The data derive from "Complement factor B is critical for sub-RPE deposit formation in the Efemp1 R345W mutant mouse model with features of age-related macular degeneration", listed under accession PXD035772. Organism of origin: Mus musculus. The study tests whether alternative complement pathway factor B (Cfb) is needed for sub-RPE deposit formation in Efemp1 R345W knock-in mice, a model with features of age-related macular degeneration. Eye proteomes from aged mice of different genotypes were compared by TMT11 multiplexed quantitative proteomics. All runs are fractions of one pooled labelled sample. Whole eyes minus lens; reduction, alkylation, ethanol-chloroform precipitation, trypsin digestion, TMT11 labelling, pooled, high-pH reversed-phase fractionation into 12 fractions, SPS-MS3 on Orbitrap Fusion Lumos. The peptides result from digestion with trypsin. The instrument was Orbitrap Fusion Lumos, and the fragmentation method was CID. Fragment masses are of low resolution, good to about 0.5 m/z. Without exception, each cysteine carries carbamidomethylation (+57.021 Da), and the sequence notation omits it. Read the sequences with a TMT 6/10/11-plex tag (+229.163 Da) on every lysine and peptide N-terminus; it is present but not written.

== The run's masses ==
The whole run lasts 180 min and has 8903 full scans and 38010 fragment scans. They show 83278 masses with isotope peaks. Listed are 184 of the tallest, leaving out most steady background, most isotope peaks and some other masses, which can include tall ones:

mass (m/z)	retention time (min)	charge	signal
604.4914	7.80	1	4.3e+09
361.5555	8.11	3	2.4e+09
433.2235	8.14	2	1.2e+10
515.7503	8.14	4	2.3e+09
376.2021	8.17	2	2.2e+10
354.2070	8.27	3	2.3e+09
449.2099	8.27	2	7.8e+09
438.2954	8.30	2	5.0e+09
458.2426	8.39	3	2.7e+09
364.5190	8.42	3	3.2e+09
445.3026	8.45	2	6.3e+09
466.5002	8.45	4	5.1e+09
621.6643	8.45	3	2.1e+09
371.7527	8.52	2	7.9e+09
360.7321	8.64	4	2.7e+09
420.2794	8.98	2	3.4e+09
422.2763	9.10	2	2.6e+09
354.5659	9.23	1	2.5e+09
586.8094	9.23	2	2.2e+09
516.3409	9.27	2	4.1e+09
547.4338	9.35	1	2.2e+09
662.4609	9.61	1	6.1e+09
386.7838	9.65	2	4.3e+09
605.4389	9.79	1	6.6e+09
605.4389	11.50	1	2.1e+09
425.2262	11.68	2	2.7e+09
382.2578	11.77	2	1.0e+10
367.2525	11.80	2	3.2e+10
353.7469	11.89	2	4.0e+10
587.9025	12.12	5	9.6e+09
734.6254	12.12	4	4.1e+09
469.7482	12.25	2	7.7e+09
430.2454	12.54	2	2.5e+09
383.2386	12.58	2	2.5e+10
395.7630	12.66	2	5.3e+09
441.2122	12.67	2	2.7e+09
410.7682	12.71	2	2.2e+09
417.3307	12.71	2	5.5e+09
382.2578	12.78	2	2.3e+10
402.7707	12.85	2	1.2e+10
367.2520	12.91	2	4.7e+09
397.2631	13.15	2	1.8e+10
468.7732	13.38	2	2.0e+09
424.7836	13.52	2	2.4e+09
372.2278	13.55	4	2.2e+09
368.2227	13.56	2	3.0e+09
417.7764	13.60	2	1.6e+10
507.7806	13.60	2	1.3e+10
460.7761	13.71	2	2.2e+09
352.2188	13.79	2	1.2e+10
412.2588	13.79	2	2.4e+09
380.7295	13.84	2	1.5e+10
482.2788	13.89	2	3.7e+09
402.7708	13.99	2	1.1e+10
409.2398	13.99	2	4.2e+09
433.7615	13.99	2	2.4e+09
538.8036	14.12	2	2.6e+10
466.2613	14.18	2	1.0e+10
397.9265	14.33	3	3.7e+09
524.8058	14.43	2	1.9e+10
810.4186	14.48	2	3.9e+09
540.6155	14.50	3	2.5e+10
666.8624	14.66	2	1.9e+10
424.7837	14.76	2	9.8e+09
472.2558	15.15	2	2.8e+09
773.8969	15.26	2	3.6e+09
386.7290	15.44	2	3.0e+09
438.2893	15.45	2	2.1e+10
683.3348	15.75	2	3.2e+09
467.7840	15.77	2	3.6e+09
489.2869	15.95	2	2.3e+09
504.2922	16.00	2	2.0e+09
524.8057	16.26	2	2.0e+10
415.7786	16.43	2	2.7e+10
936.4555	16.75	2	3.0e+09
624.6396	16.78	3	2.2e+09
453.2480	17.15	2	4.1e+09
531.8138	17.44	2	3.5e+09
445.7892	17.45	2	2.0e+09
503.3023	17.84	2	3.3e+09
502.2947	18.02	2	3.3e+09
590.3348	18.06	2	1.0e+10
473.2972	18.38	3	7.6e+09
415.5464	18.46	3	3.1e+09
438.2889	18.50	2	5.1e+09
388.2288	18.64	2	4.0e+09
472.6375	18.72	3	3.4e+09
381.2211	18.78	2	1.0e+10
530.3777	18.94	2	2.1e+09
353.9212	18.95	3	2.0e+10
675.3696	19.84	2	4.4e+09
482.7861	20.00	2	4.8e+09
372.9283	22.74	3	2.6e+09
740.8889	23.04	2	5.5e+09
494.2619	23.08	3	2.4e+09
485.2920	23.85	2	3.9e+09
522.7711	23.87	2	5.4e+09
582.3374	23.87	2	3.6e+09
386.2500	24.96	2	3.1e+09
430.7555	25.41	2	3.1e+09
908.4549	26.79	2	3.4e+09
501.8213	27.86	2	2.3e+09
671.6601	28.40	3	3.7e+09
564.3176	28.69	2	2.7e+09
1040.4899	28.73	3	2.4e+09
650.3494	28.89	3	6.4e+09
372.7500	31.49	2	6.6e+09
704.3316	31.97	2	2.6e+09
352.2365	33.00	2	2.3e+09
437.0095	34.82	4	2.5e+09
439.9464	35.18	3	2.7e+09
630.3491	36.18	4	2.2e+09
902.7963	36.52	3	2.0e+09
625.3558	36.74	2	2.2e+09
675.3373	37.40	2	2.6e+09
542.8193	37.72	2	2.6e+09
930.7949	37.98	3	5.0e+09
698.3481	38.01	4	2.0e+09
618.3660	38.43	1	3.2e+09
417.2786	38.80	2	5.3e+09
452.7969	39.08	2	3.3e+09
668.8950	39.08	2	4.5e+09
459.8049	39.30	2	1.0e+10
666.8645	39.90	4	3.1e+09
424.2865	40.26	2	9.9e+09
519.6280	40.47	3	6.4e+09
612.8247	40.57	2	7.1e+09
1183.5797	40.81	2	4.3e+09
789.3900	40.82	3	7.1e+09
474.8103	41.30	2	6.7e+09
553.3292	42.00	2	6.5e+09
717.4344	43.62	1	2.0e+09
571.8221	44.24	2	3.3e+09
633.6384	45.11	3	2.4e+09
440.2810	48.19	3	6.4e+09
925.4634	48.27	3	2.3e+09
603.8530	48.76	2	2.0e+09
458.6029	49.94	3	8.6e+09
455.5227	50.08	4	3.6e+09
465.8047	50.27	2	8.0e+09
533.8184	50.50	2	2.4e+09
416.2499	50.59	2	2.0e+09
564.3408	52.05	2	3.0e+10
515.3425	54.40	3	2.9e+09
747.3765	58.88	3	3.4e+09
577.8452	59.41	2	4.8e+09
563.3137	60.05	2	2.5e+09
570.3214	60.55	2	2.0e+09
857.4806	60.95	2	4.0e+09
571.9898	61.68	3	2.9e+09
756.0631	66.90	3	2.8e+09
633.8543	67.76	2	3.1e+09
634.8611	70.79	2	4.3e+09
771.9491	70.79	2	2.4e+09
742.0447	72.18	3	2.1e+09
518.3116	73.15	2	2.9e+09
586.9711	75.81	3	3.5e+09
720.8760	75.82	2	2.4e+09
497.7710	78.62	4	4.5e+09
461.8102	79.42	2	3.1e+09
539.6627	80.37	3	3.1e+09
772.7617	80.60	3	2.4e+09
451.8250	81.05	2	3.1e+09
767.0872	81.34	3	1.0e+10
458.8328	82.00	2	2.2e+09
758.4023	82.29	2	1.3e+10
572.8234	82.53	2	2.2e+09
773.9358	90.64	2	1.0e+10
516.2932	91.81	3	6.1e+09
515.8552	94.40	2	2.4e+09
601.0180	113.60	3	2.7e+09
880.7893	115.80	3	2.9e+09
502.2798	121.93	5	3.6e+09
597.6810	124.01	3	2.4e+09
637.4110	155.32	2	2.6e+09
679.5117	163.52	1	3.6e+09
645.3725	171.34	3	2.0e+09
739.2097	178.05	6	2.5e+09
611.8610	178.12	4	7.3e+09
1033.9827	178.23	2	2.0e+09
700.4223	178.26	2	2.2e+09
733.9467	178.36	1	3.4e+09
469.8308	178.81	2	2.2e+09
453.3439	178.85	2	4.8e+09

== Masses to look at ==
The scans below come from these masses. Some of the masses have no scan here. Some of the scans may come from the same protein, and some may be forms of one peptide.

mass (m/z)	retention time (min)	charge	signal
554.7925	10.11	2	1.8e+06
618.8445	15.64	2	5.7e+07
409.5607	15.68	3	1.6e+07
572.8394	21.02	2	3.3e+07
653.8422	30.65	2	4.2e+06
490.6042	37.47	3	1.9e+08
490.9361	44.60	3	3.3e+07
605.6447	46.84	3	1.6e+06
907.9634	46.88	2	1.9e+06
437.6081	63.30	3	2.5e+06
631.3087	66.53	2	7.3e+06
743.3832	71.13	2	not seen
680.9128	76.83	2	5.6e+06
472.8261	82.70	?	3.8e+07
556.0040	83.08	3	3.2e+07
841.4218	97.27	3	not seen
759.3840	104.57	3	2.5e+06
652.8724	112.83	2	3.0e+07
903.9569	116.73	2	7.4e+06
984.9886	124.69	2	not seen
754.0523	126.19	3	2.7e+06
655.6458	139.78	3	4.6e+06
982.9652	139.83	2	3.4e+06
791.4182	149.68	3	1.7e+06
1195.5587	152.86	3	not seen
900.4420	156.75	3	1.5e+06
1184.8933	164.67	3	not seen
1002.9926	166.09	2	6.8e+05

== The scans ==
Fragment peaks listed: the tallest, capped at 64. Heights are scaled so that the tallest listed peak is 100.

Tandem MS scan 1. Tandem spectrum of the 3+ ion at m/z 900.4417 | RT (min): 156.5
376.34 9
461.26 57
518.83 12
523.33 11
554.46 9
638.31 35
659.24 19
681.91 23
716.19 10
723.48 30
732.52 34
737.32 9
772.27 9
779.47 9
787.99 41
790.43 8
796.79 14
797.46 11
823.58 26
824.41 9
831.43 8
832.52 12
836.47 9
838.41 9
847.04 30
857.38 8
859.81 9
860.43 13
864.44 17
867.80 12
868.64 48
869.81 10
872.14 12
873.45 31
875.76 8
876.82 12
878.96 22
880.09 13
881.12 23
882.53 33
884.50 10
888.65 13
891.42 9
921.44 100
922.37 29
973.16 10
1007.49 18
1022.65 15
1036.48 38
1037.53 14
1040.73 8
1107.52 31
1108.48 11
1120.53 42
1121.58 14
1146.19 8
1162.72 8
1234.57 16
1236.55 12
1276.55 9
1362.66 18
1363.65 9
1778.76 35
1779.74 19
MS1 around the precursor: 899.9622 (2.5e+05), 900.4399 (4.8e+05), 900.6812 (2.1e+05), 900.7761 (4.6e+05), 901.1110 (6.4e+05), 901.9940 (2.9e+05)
Possible sequences: {"EELN[Deamidated]GSFLNQTEADPSVDM[Oxidation]K": "high, 90%"}
Protein: Serine/arginine repetitive matrix protein 2 (Srrm2, Q8BTI8)
Matched peaks: 376.34 = y1; 523.33 = y2; 638.31 = y3; 737.32 = y4; 824.41 = y5; 921.44 = y6; 461.26 = y6++; 1036.48 = y7; 518.83 = y7++; 1107.52 = y8; 554.46 = y8++; 1236.55 = y9; 790.43 = y12++; 847.04 = y13++; 716.19 = b4; 860.43 = b6; 1007.49 = b7; 1120.53 = b8; 1234.57 = b9; 1362.66 = b10; 681.91 = b10++; 732.52 = b11++; 796.79 = b12++; 832.52 = b13++; 1778.76 = b14; 1040.73 = y17-H2O++; 723.48 = b11-H2O++; 787.99 = b12-H2O++; 823.58 = b13-H2O++; 881.12 = b14-H2O++; 973.16 = b16-H2O++; 1022.65 = b17-H2O++; 838.41 = y13-NH3++ or y13-H2O++; 922.37 = y6 isotope; 1037.53 = y7 isotope; 1108.48 = y8 isotope; 1121.58 = b8 isotope; 1363.65 = b10 isotope; 1779.74 = b14 isotope

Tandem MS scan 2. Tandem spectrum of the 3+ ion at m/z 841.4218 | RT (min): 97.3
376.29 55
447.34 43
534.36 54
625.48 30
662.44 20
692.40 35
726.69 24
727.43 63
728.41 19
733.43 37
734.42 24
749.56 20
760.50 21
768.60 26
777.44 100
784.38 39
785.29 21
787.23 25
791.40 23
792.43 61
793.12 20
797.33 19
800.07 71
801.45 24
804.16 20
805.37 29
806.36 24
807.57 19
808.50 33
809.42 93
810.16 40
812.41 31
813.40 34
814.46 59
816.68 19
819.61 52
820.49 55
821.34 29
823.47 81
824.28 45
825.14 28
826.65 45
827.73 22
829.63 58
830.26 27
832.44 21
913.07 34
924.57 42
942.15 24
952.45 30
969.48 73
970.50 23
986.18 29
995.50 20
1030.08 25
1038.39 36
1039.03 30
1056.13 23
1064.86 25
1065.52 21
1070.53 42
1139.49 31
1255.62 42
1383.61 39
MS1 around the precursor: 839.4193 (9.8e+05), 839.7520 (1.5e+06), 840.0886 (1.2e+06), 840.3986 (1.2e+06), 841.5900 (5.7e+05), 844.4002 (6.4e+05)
Possible sequences: {"PGDDIIETGQQNTM[Oxidation]DQSAK": "very high, 99%"}
Protein: Cytoplasmic dynein 2 heavy chain 1 (Dync2h1, Q45VK7)
Matched peaks: 376.29 = y1; 447.34 = y2; 534.36 = y3; 662.44 = y4; 777.44 = y5; 924.57 = y6; 1139.49 = y8; 726.69 = y11++; 727.43 = b5; 969.48 = b7; 1070.53 = b8; 1255.62 = b10; 1383.61 = b11; 692.40 = b11++; 749.56 = b12++; 800.07 = b13++; 1038.39 = b17++; 760.50 = y5-NH3; 625.48 = y9-H2O++; 768.60 = y12-H2O++; 986.18 = b16-H2O++; 728.41 = b5 isotope; 970.50 = b7 isotope

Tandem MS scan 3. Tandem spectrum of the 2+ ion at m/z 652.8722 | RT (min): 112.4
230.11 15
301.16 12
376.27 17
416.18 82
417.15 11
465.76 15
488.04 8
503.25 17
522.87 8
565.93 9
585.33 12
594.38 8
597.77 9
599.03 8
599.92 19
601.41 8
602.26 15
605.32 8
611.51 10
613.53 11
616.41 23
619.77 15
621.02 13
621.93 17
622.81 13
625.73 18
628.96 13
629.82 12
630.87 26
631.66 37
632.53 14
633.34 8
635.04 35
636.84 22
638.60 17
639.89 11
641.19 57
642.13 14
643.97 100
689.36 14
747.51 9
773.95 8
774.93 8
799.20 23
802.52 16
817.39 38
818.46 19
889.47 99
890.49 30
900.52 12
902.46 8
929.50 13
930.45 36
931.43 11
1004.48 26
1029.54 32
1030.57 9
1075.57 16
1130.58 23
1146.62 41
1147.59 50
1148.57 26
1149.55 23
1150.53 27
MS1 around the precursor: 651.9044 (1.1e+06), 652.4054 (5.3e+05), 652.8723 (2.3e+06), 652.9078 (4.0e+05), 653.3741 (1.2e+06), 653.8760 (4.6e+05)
Possible sequences: {"ADSLSNLVTR": "very high, 99%"}
Protein: Laminin subunit gamma-2 (Lamc2, G5E874)
Matched peaks: 602.26 = y5; 689.36 = y6; 802.52 = y7; 889.47 = y8; 1004.48 = y9; 301.16 = b1; 416.18 = b2; 503.25 = b3; 616.41 = b4; 817.39 = b6; 930.45 = b7; 1029.54 = b8; 1130.58 = b9; 585.33 = y5-NH3; 902.46 = a7; 643.97 = precursor-H2O++; 417.15 = b2 isotope; 818.46 = b6 isotope; 890.49 = y8 isotope; 931.43 = b7 isotope; 1030.57 = b8 isotope

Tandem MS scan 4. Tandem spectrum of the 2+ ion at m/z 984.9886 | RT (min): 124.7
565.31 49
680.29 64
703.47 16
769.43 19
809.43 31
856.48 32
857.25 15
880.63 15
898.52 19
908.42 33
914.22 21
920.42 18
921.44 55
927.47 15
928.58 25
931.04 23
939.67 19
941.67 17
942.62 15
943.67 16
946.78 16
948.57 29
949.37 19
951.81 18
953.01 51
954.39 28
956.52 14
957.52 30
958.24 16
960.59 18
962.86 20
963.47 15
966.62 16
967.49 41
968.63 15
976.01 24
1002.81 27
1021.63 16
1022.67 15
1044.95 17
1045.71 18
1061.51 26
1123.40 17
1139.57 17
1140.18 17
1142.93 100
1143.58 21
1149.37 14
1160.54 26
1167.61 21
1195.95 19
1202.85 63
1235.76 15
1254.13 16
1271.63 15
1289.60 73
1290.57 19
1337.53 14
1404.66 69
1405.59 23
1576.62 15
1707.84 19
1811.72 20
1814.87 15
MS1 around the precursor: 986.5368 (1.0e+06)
Possible sequences: {"YGDDEVTNTLQLESR": "very high, 99%"}
Protein: Rhotekin (Rtkn, Q8C6B2)
Matched peaks: 960.59 = y8; 1061.51 = y9; 1160.54 = y10; 1289.60 = y11; 1404.66 = y12; 1576.62 = y14; 565.31 = b3; 680.29 = b4; 809.43 = b5; 908.42 = b6; 1123.40 = b8; 1337.53 = b10; 1707.84 = b13; 1143.58 = y10-NH3; 1271.63 = y11-H2O; 976.01 = precursor-H2O++; 1290.57 = y11 isotope; 1405.59 = y12 isotope

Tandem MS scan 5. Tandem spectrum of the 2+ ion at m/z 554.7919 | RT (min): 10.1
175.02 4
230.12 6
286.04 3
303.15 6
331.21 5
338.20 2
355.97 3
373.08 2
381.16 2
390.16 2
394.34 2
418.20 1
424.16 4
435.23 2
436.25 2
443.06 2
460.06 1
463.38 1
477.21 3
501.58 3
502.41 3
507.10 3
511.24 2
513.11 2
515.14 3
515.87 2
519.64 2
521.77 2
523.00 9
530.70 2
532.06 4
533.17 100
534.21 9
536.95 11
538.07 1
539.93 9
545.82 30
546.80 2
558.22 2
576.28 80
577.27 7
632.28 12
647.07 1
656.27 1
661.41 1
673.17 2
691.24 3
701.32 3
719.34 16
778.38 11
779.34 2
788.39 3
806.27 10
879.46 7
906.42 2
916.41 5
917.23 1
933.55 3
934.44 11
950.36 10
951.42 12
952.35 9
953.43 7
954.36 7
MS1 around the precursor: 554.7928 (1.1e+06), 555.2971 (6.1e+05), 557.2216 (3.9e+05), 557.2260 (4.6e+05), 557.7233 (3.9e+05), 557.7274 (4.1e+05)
Possible sequences: {"TSDVSSQR": "very high, 99%"}
Protein: High affinity cAMP-specific and IBMX-insensitive 3',5'-cyclic phosphodiesterase 8A (Pde8a, O88502)
Matched peaks: 175.02 = y1; 477.21 = y4; 576.28 = y5; 691.24 = y6; 778.38 = y7; 331.21 = b1; 533.17 = b3; 632.28 = b4; 719.34 = b5; 806.27 = b6; 934.44 = b7; 286.04 = y2-NH3; 515.14 = b3-H2O; 701.32 = b5-H2O; 788.39 = b6-H2O; 916.41 = b7-H2O; 545.82 = precursor-H2O++; 534.21 = b3 isotope; 577.27 = y5 isotope; 779.34 = y7 isotope; 917.23 = b7-H2O isotope

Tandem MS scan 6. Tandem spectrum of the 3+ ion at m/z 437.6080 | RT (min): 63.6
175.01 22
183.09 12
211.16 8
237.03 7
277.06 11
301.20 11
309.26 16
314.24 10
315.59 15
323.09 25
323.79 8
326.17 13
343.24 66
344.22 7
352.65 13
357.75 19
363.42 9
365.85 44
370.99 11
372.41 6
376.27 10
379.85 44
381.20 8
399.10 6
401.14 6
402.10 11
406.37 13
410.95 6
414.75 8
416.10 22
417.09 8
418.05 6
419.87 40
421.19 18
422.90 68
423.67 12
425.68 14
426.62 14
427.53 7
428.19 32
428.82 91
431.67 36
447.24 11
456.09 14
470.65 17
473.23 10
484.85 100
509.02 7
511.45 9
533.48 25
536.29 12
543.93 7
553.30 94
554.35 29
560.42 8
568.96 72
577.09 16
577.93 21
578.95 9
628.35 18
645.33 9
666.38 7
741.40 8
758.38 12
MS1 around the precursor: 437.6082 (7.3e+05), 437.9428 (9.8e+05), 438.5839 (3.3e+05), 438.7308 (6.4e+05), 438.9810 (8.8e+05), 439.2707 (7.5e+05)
Possible sequences: {"RSATLPLPAR": "very high, 99%"}
Protein: Sorbin and SH3 domain-containing protein 1 (Sorbs1, Q62417)
Matched peaks: 175.01 = y1; 343.24 = y3; 553.30 = y5; 277.06 = y5++; 666.38 = y6; 419.87 = y8++; 473.23 = b2; 237.03 = b2++; 645.33 = b4; 758.38 = b5; 379.85 = b5++; 428.19 = b6++; 484.85 = b7++; 533.48 = b8++; 568.96 = b9++; 326.17 = y3-NH3; 628.35 = b4-NH3; 741.40 = b5-NH3; 431.67 = precursor-H2O+++; 554.35 = y5 isotope

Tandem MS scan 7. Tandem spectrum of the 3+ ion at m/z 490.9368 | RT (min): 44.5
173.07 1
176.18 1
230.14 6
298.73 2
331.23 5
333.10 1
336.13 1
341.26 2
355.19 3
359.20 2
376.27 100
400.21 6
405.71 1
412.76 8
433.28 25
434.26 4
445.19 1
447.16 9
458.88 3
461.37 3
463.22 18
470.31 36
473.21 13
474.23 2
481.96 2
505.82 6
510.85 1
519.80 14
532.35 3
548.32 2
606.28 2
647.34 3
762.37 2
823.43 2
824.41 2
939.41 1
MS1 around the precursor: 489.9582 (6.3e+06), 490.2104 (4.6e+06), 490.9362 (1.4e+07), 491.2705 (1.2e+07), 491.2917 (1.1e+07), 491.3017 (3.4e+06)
Possible sequences: {"HNDLDDVGK": "very high, 99%"}
Protein: Alanine--tRNA ligase, cytoplasmic (Aars1, Q8BGQ7)
Matched peaks: 376.27 = y1; 433.28 = y2; 532.35 = y3; 647.34 = y4; 762.37 = y5; 298.73 = b3++; 355.19 = b4++; 824.41 = b5; 412.76 = b5++; 939.41 = b6; 470.31 = b6++; 519.80 = b7++; 548.32 = b8++; 463.22 = b2-H2O; 461.37 = b6-H2O++; 434.26 = y2 isotope

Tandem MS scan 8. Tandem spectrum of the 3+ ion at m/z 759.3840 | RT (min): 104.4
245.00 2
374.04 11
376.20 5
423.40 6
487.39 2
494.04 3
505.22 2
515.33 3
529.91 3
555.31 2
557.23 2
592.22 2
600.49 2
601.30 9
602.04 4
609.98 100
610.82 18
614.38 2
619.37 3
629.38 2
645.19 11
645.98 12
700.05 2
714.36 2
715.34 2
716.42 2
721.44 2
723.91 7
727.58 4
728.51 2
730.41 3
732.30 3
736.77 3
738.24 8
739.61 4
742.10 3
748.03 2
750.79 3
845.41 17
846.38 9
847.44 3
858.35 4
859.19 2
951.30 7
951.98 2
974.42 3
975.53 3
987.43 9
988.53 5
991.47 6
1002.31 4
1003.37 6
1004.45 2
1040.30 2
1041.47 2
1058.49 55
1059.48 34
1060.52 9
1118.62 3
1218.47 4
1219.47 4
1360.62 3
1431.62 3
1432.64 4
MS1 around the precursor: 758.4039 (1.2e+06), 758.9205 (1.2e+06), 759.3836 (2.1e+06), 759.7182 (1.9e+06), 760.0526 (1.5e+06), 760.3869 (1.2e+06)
Possible sequences: {"VTLADEEAPM[Oxidation]EPENEK": "very high, 99%"}
Protein: Scaffold attachment factor B2 (Safb2, Q80YR5)
Matched peaks: 376.20 = y1; 505.22 = y2; 619.37 = y3; 845.41 = y5; 1218.47 = y8; 609.98 = y8++; 645.19 = y9++; 614.38 = b4; 987.43 = b7; 1058.49 = b8; 529.91 = b8++; 1431.62 = b11; 730.41 = y4-H2O; 515.33 = a3; 846.38 = y5 isotope; 988.53 = b7 isotope; 1059.48 = b8 isotope

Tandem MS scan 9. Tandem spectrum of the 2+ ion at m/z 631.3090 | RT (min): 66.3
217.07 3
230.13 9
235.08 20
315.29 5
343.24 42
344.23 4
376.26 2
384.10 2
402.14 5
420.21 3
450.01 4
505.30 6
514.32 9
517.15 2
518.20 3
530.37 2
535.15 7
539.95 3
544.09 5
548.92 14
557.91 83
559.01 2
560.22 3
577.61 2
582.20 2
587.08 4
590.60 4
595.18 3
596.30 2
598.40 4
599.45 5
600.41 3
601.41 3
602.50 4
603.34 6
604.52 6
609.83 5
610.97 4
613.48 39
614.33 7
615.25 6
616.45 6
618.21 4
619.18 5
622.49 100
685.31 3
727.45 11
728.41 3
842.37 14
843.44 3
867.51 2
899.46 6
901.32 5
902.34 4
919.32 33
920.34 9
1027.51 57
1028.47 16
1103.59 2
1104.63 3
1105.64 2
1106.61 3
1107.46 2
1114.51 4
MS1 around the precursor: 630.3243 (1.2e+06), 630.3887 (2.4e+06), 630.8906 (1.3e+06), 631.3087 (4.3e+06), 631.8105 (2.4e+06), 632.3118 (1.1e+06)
Possible sequences: {"LPGETDGQSE": "very high, 99%"}
Protein: Lysophospholipase-like protein 1 (Lyplal1, Q3UFF7)
Matched peaks: 235.08 = y2; 420.21 = y4; 535.15 = y5; 919.32 = y9; 343.24 = b1; 727.45 = b5; 842.37 = b6; 899.46 = b7; 1027.51 = b8; 1114.51 = b9; 217.07 = y2-H2O; 402.14 = y4-H2O; 517.15 = y5-H2O; 518.20 = y5-NH3; 618.21 = y6-H2O; 619.18 = y6-NH3; 901.32 = y9-H2O; 315.29 = a1; 598.40 = a4; 622.49 = precursor-H2O++; 728.41 = b5 isotope; 843.44 = b6 isotope; 920.34 = y9 isotope; 1028.47 = b8 isotope

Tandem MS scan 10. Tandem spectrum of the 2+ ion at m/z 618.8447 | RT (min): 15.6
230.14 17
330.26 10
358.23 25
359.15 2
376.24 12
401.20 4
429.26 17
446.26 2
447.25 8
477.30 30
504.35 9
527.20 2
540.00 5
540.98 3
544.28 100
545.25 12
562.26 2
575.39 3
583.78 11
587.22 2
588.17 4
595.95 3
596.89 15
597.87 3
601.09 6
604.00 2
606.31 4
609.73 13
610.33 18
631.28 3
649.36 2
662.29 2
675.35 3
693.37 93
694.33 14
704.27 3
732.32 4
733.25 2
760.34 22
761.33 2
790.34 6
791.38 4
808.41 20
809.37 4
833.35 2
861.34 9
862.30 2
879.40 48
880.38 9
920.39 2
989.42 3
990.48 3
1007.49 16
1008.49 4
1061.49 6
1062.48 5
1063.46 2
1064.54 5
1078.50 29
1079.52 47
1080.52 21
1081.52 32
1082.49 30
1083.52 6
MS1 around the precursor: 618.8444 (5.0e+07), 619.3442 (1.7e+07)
Possible sequences: {"QADSETK": "very high, 99%"}
Protein: Nucleolar RNA helicase 2 (Ddx21, Q9JIK5)
Matched peaks: 376.24 = y1; 477.30 = y2; 606.31 = y3; 693.37 = y4; 808.41 = y5; 879.40 = y6; 358.23 = b1; 429.26 = b2; 544.28 = b3; 631.28 = b4; 760.34 = b5; 861.34 = b6; 675.35 = y4-H2O; 790.34 = y5-H2O; 527.20 = b3-NH3; 330.26 = a1; 401.20 = a2; 732.32 = a5; 833.35 = a6; 609.73 = precursor-H2O++; 545.25 = b3 isotope; 694.33 = y4 isotope; 761.33 = b5 isotope; 809.37 = y5 isotope; 862.30 = b6 isotope; 880.38 = y6 isotope

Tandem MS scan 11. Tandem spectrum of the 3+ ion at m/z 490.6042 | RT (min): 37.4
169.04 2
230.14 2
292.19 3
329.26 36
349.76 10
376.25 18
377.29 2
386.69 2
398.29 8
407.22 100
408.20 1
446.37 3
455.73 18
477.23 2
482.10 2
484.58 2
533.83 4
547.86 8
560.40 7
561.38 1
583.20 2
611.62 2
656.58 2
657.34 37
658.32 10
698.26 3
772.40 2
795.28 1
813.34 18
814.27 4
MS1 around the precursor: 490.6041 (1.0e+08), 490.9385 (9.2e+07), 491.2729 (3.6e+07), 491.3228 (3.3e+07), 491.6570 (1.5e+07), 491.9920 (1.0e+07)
Possible sequences: {"TDHDDPALK": "very high, 99%"}
Protein: Cartilage intermediate layer protein 2 (Cilp2, D3Z7H8)
Matched peaks: 376.25 = y1; 560.40 = y3; 657.34 = y4; 329.26 = y4++; 772.40 = y5; 386.69 = y5++; 583.20 = b3; 292.19 = b3++; 698.26 = b4; 349.76 = b4++; 813.34 = b5; 407.22 = b5++; 455.73 = b6++; 547.86 = b8++; 398.29 = b5-H2O++; 482.10 = b7-H2O++; 377.29 = y1 isotope; 561.38 = y3 isotope; 658.32 = y4 isotope; 814.27 = b5 isotope

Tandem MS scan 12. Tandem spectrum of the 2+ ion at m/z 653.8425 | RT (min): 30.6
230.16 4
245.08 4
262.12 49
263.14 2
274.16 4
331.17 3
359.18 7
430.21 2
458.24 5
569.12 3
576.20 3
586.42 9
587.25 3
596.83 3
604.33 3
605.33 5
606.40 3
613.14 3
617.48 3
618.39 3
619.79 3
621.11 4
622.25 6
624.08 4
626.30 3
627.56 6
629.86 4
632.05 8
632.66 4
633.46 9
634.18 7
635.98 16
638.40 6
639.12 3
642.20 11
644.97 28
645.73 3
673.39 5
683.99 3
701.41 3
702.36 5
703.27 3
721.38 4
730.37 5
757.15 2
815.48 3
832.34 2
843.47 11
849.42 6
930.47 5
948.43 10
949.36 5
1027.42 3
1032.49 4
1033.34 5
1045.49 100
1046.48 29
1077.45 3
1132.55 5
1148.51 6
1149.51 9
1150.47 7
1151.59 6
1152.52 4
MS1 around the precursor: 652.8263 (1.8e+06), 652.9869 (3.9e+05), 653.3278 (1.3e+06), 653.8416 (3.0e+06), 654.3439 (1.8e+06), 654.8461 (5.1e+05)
Possible sequences: {"EVQSGLSDSR": "very high, 99%"}
Protein: Cytoplasmic dynein 2 heavy chain 1 (Dync2h1, Q45VK7)
Matched peaks: 262.12 = y2; 721.38 = y7; 849.42 = y8; 948.43 = y9; 458.24 = b2; 586.42 = b3; 673.39 = b4; 730.37 = b5; 843.47 = b6; 1045.49 = b8; 1132.55 = b9; 245.08 = y2-NH3; 832.34 = y8-NH3; 1027.42 = b8-H2O; 331.17 = a1; 430.21 = a2; 702.36 = a5; 815.48 = a6; 644.97 = precursor-H2O++; 587.25 = b3 isotope; 949.36 = y9 isotope; 1046.48 = b8 isotope

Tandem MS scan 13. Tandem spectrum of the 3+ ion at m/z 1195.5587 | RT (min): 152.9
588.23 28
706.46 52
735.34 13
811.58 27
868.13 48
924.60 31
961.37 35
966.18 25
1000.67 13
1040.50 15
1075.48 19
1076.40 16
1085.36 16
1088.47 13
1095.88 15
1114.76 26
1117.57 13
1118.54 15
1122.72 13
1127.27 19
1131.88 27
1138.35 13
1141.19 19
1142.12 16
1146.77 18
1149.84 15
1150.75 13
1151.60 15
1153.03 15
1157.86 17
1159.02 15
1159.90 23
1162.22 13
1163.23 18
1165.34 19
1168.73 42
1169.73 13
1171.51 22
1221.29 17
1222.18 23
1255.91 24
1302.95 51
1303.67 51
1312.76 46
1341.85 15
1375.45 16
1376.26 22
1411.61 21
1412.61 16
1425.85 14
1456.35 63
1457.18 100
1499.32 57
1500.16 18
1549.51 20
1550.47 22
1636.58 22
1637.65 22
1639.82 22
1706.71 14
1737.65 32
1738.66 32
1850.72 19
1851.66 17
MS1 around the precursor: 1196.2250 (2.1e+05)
Possible sequences: {"DQDFPAHENQPLLLTSGCQENPQEW[Dioxidation]VDR": "moderate, 80%"}
Protein: Torsin-1A-interacting protein 1 (Tor1aip1, Q921T2) (or a close relative), if the peptide is right
Matched peaks: 961.37 = y7; 1075.48 = y8; 1549.51 = y12; 1636.58 = y13; 1737.65 = y14; 1850.72 = y15; 1341.85 = y22++; 1425.85 = y24++; 1499.32 = y25++; 588.23 = b3; 735.34 = b4; 1040.50 = b7; 1411.61 = b10; 706.46 = b10++; 811.58 = b12++; 868.13 = b13++; 924.60 = b14++; 1127.27 = b18++; 1255.91 = b20++; 1312.76 = b21++; 966.18 = b15-H2O++; 1303.67 = b21-H2O++; 1151.60 = y19++ or b8-H2O; 1076.40 = y8 isotope; 1412.61 = b10 isotope; 1550.47 = y12 isotope; 1637.65 = y13 isotope; 1738.66 = y14 isotope; 1851.66 = y15 isotope

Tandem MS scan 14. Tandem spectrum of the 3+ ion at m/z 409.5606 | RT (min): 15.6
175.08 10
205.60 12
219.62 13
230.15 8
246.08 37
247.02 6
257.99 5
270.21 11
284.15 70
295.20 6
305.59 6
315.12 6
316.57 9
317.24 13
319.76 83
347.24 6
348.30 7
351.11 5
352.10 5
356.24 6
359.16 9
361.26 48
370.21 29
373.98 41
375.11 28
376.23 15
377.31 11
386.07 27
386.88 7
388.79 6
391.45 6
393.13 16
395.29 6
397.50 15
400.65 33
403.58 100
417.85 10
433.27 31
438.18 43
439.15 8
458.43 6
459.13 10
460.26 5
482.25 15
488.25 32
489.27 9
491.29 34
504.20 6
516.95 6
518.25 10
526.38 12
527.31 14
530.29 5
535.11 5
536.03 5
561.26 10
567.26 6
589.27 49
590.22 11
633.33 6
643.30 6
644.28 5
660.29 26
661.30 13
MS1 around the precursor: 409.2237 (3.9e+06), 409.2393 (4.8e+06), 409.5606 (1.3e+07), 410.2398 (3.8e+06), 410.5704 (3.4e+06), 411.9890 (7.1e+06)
Possible sequences: {"AHEATLEAR": "very high, 99%"}
Protein: ELKS/Rab6-interacting/CAST family member 1 (Erc1, Q99MI1)
Matched peaks: 175.08 = y1; 246.08 = y2; 375.11 = y3; 488.25 = y4; 589.27 = y5; 295.20 = y5++; 660.29 = y6; 395.29 = y7++; 438.18 = b2; 219.62 = b2++; 567.26 = b3; 284.15 = b3++; 319.76 = b4++; 370.21 = b5++; 491.29 = b7++; 643.30 = y6-NH3; 361.26 = b5-H2O++; 417.85 = b6-H2O++; 482.25 = b7-H2O++; 403.58 = precursor-H2O+++; 439.15 = b2 isotope; 489.27 = y4 isotope; 590.22 = y5 isotope; 661.30 = y6 isotope

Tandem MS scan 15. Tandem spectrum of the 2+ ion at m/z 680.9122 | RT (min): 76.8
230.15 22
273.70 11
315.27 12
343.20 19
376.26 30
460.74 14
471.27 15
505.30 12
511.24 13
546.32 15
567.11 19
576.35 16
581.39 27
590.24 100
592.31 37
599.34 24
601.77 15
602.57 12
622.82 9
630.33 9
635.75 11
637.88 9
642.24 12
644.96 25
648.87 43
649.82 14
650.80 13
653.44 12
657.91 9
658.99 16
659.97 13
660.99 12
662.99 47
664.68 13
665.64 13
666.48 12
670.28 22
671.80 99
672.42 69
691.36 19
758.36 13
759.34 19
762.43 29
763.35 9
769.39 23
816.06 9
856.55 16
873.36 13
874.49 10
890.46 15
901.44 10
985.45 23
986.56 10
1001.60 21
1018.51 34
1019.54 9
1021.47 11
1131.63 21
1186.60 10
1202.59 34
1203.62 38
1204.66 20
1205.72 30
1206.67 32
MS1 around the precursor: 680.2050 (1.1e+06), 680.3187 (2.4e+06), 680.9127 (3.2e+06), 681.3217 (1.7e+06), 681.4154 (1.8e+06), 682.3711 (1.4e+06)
Possible sequences: {"LQQAVSEK": "very high, 99%"}
Protein: A kinase anchor protein 9 (Akap9, E9QQ10)
Matched peaks: 376.26 = y1; 505.30 = y2; 592.31 = y3; 691.36 = y4; 762.43 = y5; 890.46 = y6; 1018.51 = y7; 343.20 = b1; 471.27 = b2; 599.34 = b3; 670.28 = b4; 769.39 = b5; 856.55 = b6; 985.45 = b7; 581.39 = b3-H2O; 315.27 = a1; 671.80 = precursor-H2O++; 763.35 = y5 isotope; 986.56 = b7 isotope; 1019.54 = y7 isotope

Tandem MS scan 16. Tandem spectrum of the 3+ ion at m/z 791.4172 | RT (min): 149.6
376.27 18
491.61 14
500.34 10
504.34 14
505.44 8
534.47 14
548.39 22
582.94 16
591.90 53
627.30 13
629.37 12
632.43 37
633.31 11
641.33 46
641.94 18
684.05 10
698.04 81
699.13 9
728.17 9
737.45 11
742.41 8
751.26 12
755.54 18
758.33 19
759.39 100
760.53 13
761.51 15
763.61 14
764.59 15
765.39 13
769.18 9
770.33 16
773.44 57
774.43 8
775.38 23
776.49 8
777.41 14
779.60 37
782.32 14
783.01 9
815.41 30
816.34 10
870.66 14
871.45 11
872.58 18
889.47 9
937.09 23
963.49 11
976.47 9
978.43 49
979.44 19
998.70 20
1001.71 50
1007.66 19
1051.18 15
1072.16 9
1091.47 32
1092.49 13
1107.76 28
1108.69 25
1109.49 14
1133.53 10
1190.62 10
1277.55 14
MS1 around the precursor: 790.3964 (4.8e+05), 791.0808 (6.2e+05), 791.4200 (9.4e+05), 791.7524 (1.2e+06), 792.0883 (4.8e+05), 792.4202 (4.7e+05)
Possible sequences: {"IM[Oxidation]SSIGEGIDFSQEQQK picked at isotope +1": "high, 90%"}
Protein: Ankyrin repeat and SAM domain-containing protein 1A (Anks1a, P59672)
Matched peaks: 376.27 = y1; 504.34 = y2; 632.43 = y3; 761.51 = y4; 889.47 = y5; 976.47 = y6; 777.41 = b5; 963.49 = b7; 1133.53 = b9; 870.66 = b14++; 998.70 = b16++; 759.39 = b5-H2O; 633.31 = y3 isotope; 760.53 = b5-H2O isotope

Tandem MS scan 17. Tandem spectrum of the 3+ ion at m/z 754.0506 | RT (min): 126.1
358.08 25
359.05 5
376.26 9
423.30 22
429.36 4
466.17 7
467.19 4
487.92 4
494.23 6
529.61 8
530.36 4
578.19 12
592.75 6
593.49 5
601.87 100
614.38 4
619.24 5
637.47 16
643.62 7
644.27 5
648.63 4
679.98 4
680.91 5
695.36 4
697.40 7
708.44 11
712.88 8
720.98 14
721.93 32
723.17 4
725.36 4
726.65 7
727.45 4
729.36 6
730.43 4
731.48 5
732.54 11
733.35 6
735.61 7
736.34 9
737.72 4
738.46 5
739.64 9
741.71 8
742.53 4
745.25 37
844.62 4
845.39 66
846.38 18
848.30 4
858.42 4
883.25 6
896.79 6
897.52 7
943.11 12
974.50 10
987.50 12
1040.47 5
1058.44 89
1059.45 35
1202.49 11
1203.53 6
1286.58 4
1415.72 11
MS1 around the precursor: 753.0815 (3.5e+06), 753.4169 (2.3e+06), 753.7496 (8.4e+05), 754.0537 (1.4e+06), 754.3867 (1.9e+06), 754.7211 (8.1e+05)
Against scan 8, this peptide measures about 16.00 Da lighter. Shared peaks include scan 8's b4, b7, b8, b8++, y1, y3 and y5. Moved by the same mass, divided by the ion's charge: that scan's b11 to 1415.72, y8 to 1202.49, y8++ to 601.87, y9++ to 637.47.
Possible sequences: {"VTLADEEAPMEPENEK": "very high, 99%"}
Protein: Scaffold attachment factor B2 (Safb2, Q80YR5)
Matched peaks: 376.26 = y1; 619.24 = y3; 845.39 = y5; 423.30 = y5++; 974.50 = y6; 487.92 = y6++; 1202.49 = y8; 601.87 = y8++; 637.47 = y9++; 614.38 = b4; 729.36 = b5; 858.42 = b6; 987.50 = b7; 1058.44 = b8; 529.61 = b8++; 578.19 = b9++; 1286.58 = b10; 1415.72 = b11; 708.44 = b11++; 943.11 = b15++; 846.38 = y5 isotope; 1059.45 = b8 isotope; 1203.53 = y8 isotope

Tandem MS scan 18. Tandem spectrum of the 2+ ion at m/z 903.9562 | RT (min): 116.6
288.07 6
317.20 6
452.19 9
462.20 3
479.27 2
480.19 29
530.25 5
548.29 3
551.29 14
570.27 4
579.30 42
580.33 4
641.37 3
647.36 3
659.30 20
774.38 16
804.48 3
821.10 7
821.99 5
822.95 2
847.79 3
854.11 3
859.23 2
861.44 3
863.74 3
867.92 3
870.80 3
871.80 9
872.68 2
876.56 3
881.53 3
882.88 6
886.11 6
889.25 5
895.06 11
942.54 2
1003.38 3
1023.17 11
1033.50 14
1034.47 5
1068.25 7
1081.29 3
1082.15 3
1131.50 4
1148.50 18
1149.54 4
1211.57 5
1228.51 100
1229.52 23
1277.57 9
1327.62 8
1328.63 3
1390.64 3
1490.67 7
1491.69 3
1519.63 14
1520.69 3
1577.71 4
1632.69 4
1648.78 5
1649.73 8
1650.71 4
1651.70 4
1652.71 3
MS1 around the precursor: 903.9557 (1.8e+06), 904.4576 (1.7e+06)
Possible sequences: {"SYVPQNDDELELR": "very high, 99%"}
Protein: Sorbin and SH3 domain-containing protein 1 (Sorbs1, Q62417)
Matched peaks: 288.07 = y2; 530.25 = y4; 659.30 = y5; 774.38 = y6; 1003.38 = y8; 1228.51 = y10; 1327.62 = y11; 1490.67 = y12; 317.20 = b1; 480.19 = b2; 579.30 = b3; 804.48 = b5; 1033.50 = b7; 1148.50 = b8; 1277.57 = b9; 1390.64 = b10; 1519.63 = b11; 1632.69 = b12; 641.37 = y5-H2O; 1211.57 = y10-NH3; 462.20 = b2-H2O; 452.19 = a2; 551.29 = a3; 895.06 = precursor-H2O++; 580.33 = b3 isotope; 1034.47 = b7 isotope; 1149.54 = b8 isotope; 1229.52 = y10 isotope; 1328.63 = y11 isotope; 1520.69 = b11 isotope

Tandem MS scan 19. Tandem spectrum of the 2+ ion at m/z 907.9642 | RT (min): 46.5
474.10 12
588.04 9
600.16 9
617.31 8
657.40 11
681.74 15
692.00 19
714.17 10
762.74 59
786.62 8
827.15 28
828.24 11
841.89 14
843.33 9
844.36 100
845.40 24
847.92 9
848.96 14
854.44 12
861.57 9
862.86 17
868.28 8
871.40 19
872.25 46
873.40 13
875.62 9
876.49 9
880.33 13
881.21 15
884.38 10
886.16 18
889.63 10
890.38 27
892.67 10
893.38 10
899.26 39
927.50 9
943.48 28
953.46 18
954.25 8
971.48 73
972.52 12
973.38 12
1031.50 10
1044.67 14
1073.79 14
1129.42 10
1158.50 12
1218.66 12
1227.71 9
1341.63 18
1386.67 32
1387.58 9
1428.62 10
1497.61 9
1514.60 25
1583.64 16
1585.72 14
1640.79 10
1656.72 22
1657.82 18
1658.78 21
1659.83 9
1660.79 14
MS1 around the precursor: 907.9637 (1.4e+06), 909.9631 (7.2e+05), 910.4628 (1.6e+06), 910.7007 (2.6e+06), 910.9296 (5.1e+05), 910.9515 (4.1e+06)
Possible sequences: {"AQGGGGGGTVPSGELEGR": "very high, 99%"}
Protein: Laminin subunit gamma-2 (Lamc2, G5E874)
Matched peaks: 474.10 = y4; 844.36 = y8; 943.48 = y9; 1158.50 = y12; 1386.67 = y16; 1514.60 = y17; 600.16 = b5; 657.40 = b6; 872.25 = b9; 971.48 = b10; 1341.63 = b14; 1583.64 = b16; 1640.79 = b17; 1497.61 = y17-NH3; 854.44 = b9-H2O; 953.46 = b10-H2O; 899.26 = precursor-H2O++; 845.40 = y8 isotope; 873.40 = b9 isotope; 972.52 = b10 isotope; 1387.58 = y16 isotope

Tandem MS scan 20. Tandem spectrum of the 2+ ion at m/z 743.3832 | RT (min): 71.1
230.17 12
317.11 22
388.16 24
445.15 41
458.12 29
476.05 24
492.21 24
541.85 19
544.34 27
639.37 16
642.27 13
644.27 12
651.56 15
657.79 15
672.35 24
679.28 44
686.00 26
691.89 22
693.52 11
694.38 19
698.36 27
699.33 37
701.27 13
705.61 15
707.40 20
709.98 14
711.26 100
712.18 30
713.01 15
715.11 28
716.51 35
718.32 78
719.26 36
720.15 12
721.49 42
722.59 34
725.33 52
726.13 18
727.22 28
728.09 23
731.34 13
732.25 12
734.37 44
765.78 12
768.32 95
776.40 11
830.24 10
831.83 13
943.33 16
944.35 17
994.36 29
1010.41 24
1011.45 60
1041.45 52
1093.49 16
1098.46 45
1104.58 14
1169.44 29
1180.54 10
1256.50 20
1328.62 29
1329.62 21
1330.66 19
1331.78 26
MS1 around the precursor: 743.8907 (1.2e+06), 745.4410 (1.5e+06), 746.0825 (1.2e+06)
Possible sequences: {"SAGPPEPEVSMR": "very high, 99%"}
Protein: Protein kinase C theta type (Prkcq, Q02111)
Matched peaks: 492.21 = y4; 718.32 = y6; 944.35 = y8; 1041.45 = y9; 1098.46 = y10; 1169.44 = y11; 317.11 = b1; 388.16 = b2; 445.15 = b3; 639.37 = b5; 768.32 = b6; 994.36 = b8; 1093.49 = b9; 1180.54 = b10; 701.27 = y6-NH3; 734.37 = precursor-H2O++; 719.26 = y6 isotope

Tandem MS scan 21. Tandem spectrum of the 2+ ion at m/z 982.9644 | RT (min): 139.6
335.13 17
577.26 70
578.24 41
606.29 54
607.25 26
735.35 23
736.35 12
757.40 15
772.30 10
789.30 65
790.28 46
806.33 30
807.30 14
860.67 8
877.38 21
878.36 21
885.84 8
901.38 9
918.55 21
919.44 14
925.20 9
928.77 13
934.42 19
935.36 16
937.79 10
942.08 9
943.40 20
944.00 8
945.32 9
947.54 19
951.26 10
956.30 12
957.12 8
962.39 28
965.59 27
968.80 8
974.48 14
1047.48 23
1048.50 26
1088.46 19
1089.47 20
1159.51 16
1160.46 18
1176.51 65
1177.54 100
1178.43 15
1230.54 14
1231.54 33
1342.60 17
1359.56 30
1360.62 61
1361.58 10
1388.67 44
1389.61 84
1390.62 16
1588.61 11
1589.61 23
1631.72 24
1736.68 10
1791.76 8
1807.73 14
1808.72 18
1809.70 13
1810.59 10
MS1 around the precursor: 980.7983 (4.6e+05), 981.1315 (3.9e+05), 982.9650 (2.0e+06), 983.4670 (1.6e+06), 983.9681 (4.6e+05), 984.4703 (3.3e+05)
Possible sequences: {"FGGDEAAGLEPDLECR": "very high, 99%"}
Protein: Alanine--tRNA ligase, cytoplasmic (Aars1, Q8BGQ7)
Matched peaks: 335.13 = y2; 577.26 = y4; 789.30 = y6; 1088.46 = y9; 1159.51 = y10; 1230.54 = y11; 1359.56 = y12; 1588.61 = y15; 606.29 = b4; 735.35 = b5; 806.33 = b6; 877.38 = b7; 934.42 = b8; 1047.48 = b9; 1176.51 = b10; 1388.67 = b12; 772.30 = y6-NH3; 901.38 = y7-NH3; 757.40 = y14-H2O++; 1360.62 = a12; 607.25 = b4 isotope; 736.35 = b5 isotope; 807.30 = b6 isotope

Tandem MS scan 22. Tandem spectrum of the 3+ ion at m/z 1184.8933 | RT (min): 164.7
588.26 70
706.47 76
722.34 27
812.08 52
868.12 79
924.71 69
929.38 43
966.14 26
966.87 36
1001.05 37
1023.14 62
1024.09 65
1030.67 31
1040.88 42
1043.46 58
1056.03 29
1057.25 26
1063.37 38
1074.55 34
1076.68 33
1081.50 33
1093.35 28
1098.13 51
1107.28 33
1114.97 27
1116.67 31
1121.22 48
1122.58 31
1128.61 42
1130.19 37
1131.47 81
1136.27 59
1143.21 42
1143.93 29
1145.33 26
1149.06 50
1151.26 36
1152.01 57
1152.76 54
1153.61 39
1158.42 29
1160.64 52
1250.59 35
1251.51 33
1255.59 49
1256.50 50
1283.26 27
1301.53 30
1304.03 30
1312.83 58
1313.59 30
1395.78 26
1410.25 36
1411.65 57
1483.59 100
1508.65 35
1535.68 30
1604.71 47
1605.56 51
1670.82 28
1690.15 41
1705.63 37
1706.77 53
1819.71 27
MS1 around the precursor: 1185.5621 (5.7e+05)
Possible sequences: {"DQDFPAHENQPLLLTSGCQENPQEWVDR": "high, 90%"}
Protein: Torsin-1A-interacting protein 1 (Tor1aip1, Q921T2) (or a close relative)
Matched peaks: 929.38 = y7; 1043.46 = y8; 1705.63 = y14; 966.87 = y16++; 1023.14 = y17++; 1483.59 = y25++; 588.26 = b3; 1411.65 = b10; 706.47 = b10++; 1508.65 = b11; 868.12 = b13++; 924.71 = b14++; 1255.59 = b20++; 1312.83 = b21++; 1690.15 = b27++; 966.14 = b15-H2O++; 1604.71 = y13 or y27++

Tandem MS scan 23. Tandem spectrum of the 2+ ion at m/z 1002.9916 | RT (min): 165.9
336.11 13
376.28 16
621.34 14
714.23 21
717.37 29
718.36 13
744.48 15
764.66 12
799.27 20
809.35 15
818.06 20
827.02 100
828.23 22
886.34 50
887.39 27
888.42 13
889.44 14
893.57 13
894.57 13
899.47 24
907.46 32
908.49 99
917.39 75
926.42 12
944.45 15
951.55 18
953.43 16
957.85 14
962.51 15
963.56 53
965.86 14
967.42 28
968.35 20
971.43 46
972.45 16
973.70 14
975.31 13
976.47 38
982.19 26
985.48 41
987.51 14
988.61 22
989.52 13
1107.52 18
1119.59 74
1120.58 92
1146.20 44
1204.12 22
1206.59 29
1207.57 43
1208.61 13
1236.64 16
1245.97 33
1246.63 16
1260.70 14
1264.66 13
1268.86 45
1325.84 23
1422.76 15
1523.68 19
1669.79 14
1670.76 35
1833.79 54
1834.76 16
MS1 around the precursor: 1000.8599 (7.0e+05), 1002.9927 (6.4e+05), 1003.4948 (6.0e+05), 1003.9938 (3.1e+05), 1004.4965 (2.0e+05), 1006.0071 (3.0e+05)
Possible sequences: {"DLYANTVLSGGTTM[Oxidation]YPG": "low, 45%", "DLYANTVLSGGTTMYP[Oxidation]G": "very low, 25%"}
Protein: Actin, cytoplasmic 2 (Actg1, P63260) (or a close relative), if the peptide is right
Matched peaks under the best match: 336.11 = y3; 799.27 = y8; 886.34 = y9; 621.34 = b3; 907.46 = b6; 1119.59 = b8; 1206.59 = b9; 1669.79 = b14; 889.44 = b6-H2O; 988.61 = b7-H2O; 1246.63 = b10-NH3; 887.39 = y9 isotope

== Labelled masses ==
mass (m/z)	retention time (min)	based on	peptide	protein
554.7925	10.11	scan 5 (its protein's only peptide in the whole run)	TSDVSSQR	Pde8a (rests on one peptide)
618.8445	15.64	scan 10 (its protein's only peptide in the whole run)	QADSETK	Ddx21 (rests on one peptide)
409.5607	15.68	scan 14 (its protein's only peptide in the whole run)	AHEATLEAR	Erc1 (rests on one peptide)
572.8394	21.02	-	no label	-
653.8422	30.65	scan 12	EVQSGLSDSR	Dync2h1
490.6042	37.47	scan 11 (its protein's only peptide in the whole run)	TDHDDPALK	Cilp2 (rests on one peptide)
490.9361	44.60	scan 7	HNDLDDVGK	Aars1
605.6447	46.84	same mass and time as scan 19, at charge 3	AQGGGGGGTVPSGELEGR	Lamc2
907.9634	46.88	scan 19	AQGGGGGGTVPSGELEGR	Lamc2
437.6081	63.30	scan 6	RSATLPLPAR	Sorbs1
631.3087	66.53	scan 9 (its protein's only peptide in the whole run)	LPGETDGQSE	Lyplal1 (rests on one peptide)
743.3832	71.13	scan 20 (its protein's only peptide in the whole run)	SAGPPEPEVSMR	Prkcq (rests on one peptide)
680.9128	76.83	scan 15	LQQAVSEK	Akap9
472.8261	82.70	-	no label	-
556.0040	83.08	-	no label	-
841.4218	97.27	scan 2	PGDDIIETGQQNTM[Oxidation]DQSAK	Dync2h1
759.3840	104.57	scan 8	VTLADEEAPM[Oxidation]EPENEK	Safb2
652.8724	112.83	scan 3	ADSLSNLVTR	Lamc2
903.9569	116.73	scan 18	SYVPQNDDELELR	Sorbs1
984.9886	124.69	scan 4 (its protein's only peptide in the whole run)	YGDDEVTNTLQLESR	Rtkn (rests on one peptide)
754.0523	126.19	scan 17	VTLADEEAPMEPENEK	Safb2
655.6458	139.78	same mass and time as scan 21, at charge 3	FGGDEAAGLEPDLECR	Aars1
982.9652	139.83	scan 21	FGGDEAAGLEPDLECR	Aars1
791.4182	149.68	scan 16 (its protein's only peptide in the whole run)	IM[Oxidation]SSIGEGIDFSQEQQK picked at isotope +1	Anks1a (rests on one peptide)
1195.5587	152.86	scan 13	DQDFPAHENQPLLLTSGCQENPQEW[Dioxidation]VDR (uncertain)	Tor1aip1 (or a close relative), if the peptide is right
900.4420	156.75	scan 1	EELN[Deamidated]GSFLNQTEADPSVDM[Oxidation]K	Srrm2
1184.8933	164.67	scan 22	DQDFPAHENQPLLLTSGCQENPQEWVDR	Tor1aip1 (or a close relative)
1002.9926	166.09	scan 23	DLYANTVLSGGTTM[Oxidation]YPG (only a guess)	Actg1 (or a close relative), if the peptide is right

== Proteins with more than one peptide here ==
- Scans 2 and 12: 2 peptides of Cytoplasmic dynein 2 heavy chain 1 (Dync2h1, Q45VK7). These scans cover residues 541-550 and 1063-1081 of its 4306 residues.
- Scans 3 and 19: 2 peptides of Laminin subunit gamma-2 (Lamc2, G5E874). These scans cover residues 638-655 and 878-887 of its 1193 residues.
- Scans 6 and 18: 2 peptides of Sorbin and SH3 domain-containing protein 1 (Sorbs1, Q62417). These scans cover residues 283-292 and 1239-1251 of its 1290 residues.
- Scans 7 and 21: 2 peptides of Alanine--tRNA ligase, cytoplasmic (Aars1, Q8BGQ7). These scans cover residues 82-90 and 138-153 of its 968 residues.